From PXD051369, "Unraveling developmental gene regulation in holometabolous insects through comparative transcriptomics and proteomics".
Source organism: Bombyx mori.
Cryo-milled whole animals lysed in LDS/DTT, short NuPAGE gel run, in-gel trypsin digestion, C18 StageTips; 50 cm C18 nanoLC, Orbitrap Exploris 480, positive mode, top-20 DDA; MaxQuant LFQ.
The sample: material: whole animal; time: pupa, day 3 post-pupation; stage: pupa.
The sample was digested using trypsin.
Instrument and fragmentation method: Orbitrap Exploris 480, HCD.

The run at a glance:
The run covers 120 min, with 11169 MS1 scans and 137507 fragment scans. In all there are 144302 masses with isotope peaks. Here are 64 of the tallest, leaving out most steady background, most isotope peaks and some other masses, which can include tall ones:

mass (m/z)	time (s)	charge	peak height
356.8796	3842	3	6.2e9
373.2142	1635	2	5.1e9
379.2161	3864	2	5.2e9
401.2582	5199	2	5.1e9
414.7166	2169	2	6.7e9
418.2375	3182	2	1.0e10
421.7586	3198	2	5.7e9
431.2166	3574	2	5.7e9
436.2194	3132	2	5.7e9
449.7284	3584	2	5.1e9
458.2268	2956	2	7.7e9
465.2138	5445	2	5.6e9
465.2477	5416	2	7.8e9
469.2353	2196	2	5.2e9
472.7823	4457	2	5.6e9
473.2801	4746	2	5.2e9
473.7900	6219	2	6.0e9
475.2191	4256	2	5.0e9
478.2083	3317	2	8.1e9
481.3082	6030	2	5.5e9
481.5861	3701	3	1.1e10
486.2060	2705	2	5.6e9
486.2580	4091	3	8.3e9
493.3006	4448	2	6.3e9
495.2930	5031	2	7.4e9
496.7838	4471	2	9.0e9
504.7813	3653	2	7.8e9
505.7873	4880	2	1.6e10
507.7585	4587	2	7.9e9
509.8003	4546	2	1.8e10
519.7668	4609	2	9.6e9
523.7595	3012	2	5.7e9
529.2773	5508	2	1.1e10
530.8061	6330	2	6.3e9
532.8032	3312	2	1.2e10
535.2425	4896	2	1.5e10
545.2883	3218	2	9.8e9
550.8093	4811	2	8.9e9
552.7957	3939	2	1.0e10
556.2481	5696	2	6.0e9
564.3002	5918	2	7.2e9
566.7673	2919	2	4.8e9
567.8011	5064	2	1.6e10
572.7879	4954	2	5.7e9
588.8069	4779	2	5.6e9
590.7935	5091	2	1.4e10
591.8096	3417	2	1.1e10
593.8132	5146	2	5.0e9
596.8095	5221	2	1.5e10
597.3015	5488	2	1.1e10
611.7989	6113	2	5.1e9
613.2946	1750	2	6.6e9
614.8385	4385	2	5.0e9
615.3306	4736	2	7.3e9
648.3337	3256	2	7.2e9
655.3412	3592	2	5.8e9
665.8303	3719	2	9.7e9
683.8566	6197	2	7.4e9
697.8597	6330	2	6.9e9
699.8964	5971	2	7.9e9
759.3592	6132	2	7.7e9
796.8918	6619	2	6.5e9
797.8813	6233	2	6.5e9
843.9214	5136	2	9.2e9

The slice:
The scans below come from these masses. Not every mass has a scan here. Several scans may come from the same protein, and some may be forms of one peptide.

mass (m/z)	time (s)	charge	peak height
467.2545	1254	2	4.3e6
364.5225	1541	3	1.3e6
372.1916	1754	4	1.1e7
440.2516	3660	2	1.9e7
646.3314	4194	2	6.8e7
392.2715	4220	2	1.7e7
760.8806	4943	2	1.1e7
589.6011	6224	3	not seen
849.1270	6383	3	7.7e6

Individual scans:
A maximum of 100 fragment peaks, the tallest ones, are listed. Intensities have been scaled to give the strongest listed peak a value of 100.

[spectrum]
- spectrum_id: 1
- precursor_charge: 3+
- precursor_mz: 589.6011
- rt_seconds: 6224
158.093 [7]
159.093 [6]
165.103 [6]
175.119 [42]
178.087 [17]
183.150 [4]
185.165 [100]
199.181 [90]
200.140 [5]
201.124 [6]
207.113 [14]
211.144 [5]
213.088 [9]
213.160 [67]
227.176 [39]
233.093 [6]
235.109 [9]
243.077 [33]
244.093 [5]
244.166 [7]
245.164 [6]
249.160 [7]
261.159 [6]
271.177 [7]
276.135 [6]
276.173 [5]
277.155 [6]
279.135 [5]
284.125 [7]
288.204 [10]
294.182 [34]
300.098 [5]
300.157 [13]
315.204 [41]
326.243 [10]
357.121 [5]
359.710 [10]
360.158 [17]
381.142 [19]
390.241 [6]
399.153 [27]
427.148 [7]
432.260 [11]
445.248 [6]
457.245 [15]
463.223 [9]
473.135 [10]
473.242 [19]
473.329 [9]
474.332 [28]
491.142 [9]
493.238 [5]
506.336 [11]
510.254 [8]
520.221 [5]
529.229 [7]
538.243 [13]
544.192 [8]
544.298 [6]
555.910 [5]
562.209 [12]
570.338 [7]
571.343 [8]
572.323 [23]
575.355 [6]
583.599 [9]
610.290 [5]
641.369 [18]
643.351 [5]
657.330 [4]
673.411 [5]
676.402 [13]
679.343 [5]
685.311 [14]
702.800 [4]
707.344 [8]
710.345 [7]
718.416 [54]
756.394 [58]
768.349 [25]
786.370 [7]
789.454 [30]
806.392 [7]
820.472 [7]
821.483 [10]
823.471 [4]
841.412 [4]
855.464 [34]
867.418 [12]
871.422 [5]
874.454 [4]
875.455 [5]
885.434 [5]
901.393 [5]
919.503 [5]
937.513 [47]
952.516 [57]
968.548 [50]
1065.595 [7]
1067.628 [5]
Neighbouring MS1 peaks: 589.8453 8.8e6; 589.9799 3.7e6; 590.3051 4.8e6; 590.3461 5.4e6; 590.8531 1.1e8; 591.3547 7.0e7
Peptide candidates: unassigned
Some peaks fit a peptide that may have been co-isolated: LLYAPDFLVK, 2+, precursor 589.85. Ions: 227.18 b2; 390.24 b3; 506.34 y4; 718.42 y6; 789.45 y7; 952.52 y8; 1065.60 y9

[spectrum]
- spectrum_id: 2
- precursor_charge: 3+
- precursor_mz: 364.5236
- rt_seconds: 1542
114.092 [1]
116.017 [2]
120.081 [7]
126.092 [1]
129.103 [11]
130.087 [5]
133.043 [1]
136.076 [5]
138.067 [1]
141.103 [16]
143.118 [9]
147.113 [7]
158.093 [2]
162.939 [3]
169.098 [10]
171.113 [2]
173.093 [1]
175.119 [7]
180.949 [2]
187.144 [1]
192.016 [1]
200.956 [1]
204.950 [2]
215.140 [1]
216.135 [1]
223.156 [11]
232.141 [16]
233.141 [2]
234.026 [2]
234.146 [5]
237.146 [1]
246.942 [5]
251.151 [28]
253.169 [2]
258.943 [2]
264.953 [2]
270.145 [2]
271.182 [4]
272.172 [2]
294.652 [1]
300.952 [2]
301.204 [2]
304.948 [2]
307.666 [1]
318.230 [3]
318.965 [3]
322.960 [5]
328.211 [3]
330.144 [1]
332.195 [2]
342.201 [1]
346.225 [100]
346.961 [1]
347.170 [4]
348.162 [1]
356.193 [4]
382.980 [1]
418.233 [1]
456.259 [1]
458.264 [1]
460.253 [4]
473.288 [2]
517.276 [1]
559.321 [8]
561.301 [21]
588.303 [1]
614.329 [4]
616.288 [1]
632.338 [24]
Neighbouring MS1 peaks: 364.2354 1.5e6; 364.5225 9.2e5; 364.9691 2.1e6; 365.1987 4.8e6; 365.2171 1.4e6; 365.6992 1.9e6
Peptide candidates:
1) LREGC(cam)ELSK (confidence 90%)
Source protein: Damage-control phosphatase ARMT1 (A0A8R2R3N0)
Ion assignments: 129.10 y1-H2O; 130.09 y1-NH3; 133.04 C(cam) immonium; 147.11 y1; 216.14 y2-H2O; 234.15 y2; 253.17 b2-NH3; 347.17 y6++; 456.26 b4; 458.26 y4-H2O; 616.29 b5

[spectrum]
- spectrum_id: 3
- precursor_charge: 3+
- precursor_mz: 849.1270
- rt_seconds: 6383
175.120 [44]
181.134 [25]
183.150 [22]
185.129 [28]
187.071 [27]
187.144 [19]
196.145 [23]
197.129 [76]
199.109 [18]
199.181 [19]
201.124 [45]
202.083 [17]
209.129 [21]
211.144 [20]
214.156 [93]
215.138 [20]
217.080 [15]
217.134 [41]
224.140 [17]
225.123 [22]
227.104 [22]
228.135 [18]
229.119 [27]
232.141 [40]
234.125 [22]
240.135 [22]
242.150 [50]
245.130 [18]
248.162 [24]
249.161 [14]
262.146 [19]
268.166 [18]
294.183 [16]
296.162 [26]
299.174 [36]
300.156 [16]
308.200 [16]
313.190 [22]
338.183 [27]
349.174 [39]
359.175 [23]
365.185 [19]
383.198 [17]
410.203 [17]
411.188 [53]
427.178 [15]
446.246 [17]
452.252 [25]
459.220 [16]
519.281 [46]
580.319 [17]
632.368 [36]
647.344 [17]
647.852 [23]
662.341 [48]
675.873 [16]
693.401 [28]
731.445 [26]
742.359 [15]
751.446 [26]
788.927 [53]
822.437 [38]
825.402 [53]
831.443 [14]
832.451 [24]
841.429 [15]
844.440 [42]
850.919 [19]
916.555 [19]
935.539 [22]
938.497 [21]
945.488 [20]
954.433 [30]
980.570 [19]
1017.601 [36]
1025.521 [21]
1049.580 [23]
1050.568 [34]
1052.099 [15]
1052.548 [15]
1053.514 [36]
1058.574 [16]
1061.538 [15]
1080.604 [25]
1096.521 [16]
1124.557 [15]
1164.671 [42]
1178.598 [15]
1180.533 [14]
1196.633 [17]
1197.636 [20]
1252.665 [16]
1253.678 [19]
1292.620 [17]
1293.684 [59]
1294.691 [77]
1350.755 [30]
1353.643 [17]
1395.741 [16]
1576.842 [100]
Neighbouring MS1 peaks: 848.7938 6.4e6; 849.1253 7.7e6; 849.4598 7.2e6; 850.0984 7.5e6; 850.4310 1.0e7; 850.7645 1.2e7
Peptide candidates:
1) VEKPSPIIDTATPFNLELQGTFK (confidence 99%)
Source protein: Damage-control phosphatase ARMT1 (A0A8R2R3N0)
Ion assignments: 201.12 a2; 229.12 b2; 262.15 b5-H2O++; 294.18 y2; 452.25 y4; 580.32 y5; 647.34 y11++; 693.40 y6; 751.45 b7; 822.44 y7; 841.43 y15++; 945.49 y17-H2O++; 1049.58 y9; 1080.60 b10; 1178.60 y10-H2O; 1196.63 y10; 1197.64 y10 13C; 1252.67 b12; 1253.68 b12 13C; 1293.68 y11; 1294.69 y11 13C

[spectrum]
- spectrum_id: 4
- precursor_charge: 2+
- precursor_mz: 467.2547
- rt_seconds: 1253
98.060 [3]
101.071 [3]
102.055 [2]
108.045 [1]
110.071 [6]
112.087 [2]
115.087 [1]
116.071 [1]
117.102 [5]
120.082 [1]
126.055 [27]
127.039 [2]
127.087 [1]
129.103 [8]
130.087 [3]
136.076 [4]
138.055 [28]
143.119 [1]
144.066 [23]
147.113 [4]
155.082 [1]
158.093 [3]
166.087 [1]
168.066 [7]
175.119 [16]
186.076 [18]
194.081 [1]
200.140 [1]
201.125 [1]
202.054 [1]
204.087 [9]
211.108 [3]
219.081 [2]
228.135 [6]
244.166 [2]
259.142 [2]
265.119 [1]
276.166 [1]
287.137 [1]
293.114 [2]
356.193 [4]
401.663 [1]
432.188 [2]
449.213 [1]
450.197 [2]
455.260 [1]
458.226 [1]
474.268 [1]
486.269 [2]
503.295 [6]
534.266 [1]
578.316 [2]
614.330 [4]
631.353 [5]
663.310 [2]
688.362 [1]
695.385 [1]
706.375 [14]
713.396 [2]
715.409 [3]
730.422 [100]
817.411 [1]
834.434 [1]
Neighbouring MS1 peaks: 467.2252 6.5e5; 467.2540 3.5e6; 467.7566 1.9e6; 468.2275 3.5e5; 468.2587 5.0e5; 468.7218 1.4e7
Peptide candidates: unidentified

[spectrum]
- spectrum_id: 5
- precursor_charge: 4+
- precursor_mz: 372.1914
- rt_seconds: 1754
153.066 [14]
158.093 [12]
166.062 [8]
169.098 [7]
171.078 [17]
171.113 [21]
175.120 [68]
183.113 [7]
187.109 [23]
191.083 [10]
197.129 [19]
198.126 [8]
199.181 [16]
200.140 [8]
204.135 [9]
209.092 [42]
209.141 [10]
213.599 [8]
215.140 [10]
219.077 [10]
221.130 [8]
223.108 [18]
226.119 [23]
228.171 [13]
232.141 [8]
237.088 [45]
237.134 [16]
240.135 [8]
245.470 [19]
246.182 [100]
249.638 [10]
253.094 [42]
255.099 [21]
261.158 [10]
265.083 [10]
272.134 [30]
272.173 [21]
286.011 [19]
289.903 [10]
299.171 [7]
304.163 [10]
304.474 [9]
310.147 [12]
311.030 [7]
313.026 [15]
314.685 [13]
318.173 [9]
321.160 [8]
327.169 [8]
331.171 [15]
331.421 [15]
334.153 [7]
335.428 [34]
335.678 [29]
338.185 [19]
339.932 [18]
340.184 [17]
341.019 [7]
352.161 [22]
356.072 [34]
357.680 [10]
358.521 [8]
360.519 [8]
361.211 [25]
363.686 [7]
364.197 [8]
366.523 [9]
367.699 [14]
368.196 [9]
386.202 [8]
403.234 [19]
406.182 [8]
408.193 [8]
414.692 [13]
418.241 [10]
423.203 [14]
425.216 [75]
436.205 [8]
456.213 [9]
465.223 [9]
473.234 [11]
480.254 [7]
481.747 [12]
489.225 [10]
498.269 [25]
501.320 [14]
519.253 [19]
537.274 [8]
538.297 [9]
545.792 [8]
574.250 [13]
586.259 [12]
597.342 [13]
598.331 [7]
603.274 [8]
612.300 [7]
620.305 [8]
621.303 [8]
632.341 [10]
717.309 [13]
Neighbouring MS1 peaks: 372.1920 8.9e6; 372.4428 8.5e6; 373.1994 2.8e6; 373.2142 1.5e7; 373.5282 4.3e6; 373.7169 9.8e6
Peptide candidates: no confident match

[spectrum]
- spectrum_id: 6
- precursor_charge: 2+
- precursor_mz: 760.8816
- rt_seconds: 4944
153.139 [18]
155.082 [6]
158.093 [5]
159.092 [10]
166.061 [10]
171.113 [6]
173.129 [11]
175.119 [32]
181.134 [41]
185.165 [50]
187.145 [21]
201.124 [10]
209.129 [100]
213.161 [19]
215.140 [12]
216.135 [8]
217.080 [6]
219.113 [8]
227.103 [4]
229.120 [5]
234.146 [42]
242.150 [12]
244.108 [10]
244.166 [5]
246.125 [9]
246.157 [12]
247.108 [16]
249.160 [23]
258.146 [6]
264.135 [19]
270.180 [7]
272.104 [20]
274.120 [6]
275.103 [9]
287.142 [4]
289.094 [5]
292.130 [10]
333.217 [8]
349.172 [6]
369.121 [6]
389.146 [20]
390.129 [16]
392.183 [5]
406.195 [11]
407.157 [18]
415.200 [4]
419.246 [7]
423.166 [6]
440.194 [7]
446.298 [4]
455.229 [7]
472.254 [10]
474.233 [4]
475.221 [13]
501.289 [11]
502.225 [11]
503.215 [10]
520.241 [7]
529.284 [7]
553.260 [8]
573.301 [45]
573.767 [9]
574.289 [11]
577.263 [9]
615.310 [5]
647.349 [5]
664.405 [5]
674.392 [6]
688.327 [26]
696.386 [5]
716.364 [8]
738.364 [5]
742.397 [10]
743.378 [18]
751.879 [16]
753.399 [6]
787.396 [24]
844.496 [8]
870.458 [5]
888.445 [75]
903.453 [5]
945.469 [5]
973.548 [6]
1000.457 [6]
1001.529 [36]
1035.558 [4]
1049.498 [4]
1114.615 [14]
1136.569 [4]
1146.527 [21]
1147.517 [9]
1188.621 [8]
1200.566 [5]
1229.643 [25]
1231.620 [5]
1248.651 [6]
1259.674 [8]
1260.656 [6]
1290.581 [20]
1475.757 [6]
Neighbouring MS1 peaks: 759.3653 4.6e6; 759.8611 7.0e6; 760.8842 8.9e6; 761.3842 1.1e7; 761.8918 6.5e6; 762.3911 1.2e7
Peptide candidates:
1) QYDLLTVDTPEAR (confidence 99%)
Source protein: Damage-control phosphatase ARMT1 (A0A8R2R3N0)
Ion assignments: 158.09 y1-NH3; 175.12 y1; 246.16 y2; 264.14 a2; 274.12 b2-H2O; 275.10 b2-NH3; 292.13 b2; 389.15 b3-H2O; 390.13 b3-NH3; 392.18 internal YDL; 407.16 b3; 455.23 y4-NH3; 472.25 y4; 503.22 b4-NH3; 520.24 b4; 573.30 y5; 688.33 y6; 716.36 b6-H2O; 751.88 prec-H2O++; 787.40 y7; 888.45 y8; 1001.53 y9; 1114.62 y10; 1229.64 y11

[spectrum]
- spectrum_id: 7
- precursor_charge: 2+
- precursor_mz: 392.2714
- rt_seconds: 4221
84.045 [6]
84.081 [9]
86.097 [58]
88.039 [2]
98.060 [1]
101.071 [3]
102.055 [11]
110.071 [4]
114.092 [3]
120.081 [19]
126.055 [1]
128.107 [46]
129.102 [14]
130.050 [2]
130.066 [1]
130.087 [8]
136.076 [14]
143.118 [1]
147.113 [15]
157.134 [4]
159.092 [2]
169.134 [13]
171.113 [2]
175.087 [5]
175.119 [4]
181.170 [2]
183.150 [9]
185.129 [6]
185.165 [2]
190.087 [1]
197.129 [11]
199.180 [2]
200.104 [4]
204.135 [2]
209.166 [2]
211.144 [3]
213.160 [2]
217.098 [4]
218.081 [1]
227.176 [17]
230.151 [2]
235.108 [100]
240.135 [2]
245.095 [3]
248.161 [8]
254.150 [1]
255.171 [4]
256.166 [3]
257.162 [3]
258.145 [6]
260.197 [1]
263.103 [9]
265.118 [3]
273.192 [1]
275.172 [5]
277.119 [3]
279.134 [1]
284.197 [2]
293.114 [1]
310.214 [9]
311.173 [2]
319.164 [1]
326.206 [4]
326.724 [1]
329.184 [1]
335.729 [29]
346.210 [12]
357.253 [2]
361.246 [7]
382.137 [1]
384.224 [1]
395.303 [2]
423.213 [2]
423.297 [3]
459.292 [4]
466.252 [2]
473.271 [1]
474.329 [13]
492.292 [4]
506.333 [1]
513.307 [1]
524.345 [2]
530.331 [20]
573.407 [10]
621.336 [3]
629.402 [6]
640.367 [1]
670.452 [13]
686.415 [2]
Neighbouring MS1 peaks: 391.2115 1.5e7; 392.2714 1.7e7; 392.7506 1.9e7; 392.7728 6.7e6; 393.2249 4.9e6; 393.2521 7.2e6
Peptide candidates:
1) LPVILTK (confidence 99%)
Source protein: Damage-control phosphatase ARMT1 (A0A8R2R3N0)
Ion assignments: 84.08 K-NH3 immonium; 86.10 L/I immonium; 129.10 y1-H2O; 130.09 y1-NH3; 147.11 y1; 183.15 a2; 211.14 b2; 230.15 y2-H2O; 248.16 y2; 310.21 b3; 326.72 y6-H2O++; 335.73 y6++; 361.25 y3; 395.30 a4; 423.30 b4; 474.33 y4; 524.35 internal PVILT; 670.45 y6

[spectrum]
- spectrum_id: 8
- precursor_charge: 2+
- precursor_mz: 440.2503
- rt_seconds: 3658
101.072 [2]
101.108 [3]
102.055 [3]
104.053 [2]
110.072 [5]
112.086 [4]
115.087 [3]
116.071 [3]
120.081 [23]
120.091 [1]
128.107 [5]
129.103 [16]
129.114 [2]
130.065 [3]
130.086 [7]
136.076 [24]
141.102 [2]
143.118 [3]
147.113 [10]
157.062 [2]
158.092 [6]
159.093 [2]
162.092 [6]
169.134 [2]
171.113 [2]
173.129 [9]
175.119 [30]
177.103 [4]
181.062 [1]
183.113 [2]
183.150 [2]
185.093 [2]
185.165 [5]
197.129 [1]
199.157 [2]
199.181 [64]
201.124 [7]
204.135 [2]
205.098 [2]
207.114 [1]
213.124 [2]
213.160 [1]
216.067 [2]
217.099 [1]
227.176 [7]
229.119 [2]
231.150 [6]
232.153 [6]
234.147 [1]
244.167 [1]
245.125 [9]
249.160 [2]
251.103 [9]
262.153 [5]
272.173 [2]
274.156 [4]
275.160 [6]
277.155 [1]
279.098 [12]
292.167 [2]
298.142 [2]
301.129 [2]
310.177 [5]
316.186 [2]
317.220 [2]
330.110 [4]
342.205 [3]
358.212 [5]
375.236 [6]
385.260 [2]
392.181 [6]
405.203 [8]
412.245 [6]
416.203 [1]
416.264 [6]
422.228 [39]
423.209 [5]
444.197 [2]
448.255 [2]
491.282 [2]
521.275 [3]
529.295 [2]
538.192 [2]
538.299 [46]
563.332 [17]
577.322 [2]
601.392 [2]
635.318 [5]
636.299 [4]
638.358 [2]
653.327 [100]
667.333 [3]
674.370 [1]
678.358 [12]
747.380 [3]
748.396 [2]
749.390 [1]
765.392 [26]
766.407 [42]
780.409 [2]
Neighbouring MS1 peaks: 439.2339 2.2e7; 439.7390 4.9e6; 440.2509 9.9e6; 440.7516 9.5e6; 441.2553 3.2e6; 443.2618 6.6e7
Peptide candidates:
1) IIDYLSR (confidence 98%)
Source protein: Damage-control phosphatase ARMT1 (A0A8R2R3N0)
Ion assignments: 112.09 R-NH3 immonium; 129.11 R immonium; 136.08 Y immonium; 158.09 y1-NH3; 173.13 internal LS-CO; 175.12 y1; 183.11 internal LS-H2O; 199.18 a2; 201.12 internal LS; 227.18 b2; 229.12 internal ID; 245.13 y2-NH3; 249.16 internal YL-CO; 251.10 internal DY-CO; 262.15 y2; 277.16 internal YL; 279.10 internal DY; 342.21 b3; 358.21 y3-NH3; 375.24 y3; 392.18 internal IDY; 521.28 y4-NH3; 538.30 y4; 635.32 y5-H2O; 636.30 y5-NH3; 653.33 y5; 748.40 y6-H2O; 749.39 y6-NH3; 766.41 y6

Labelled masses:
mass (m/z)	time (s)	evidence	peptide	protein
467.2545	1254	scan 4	unknown	-
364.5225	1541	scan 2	LREGC(cam)ELSK	Damage-control phosphatase ARMT1 (A0A8R2R3N0)
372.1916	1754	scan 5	unknown	-
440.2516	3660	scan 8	IIDYLSR	Damage-control phosphatase ARMT1 (A0A8R2R3N0)
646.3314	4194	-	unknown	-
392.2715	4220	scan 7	LPVILTK	Damage-control phosphatase ARMT1 (A0A8R2R3N0)
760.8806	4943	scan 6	QYDLLTVDTPEAR	Damage-control phosphatase ARMT1 (A0A8R2R3N0)
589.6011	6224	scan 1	unknown	-
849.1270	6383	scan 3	VEKPSPIIDTATPFNLELQGTFK	Damage-control phosphatase ARMT1 (A0A8R2R3N0)

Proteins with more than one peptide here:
- Scans 2, 3, 6, 7 and 8: 5 peptides of Damage-control phosphatase ARMT1 (A0A8R2R3N0). These scans cover residues 39-61, 73-86, 121-133 and 163-171 of its 606 residues.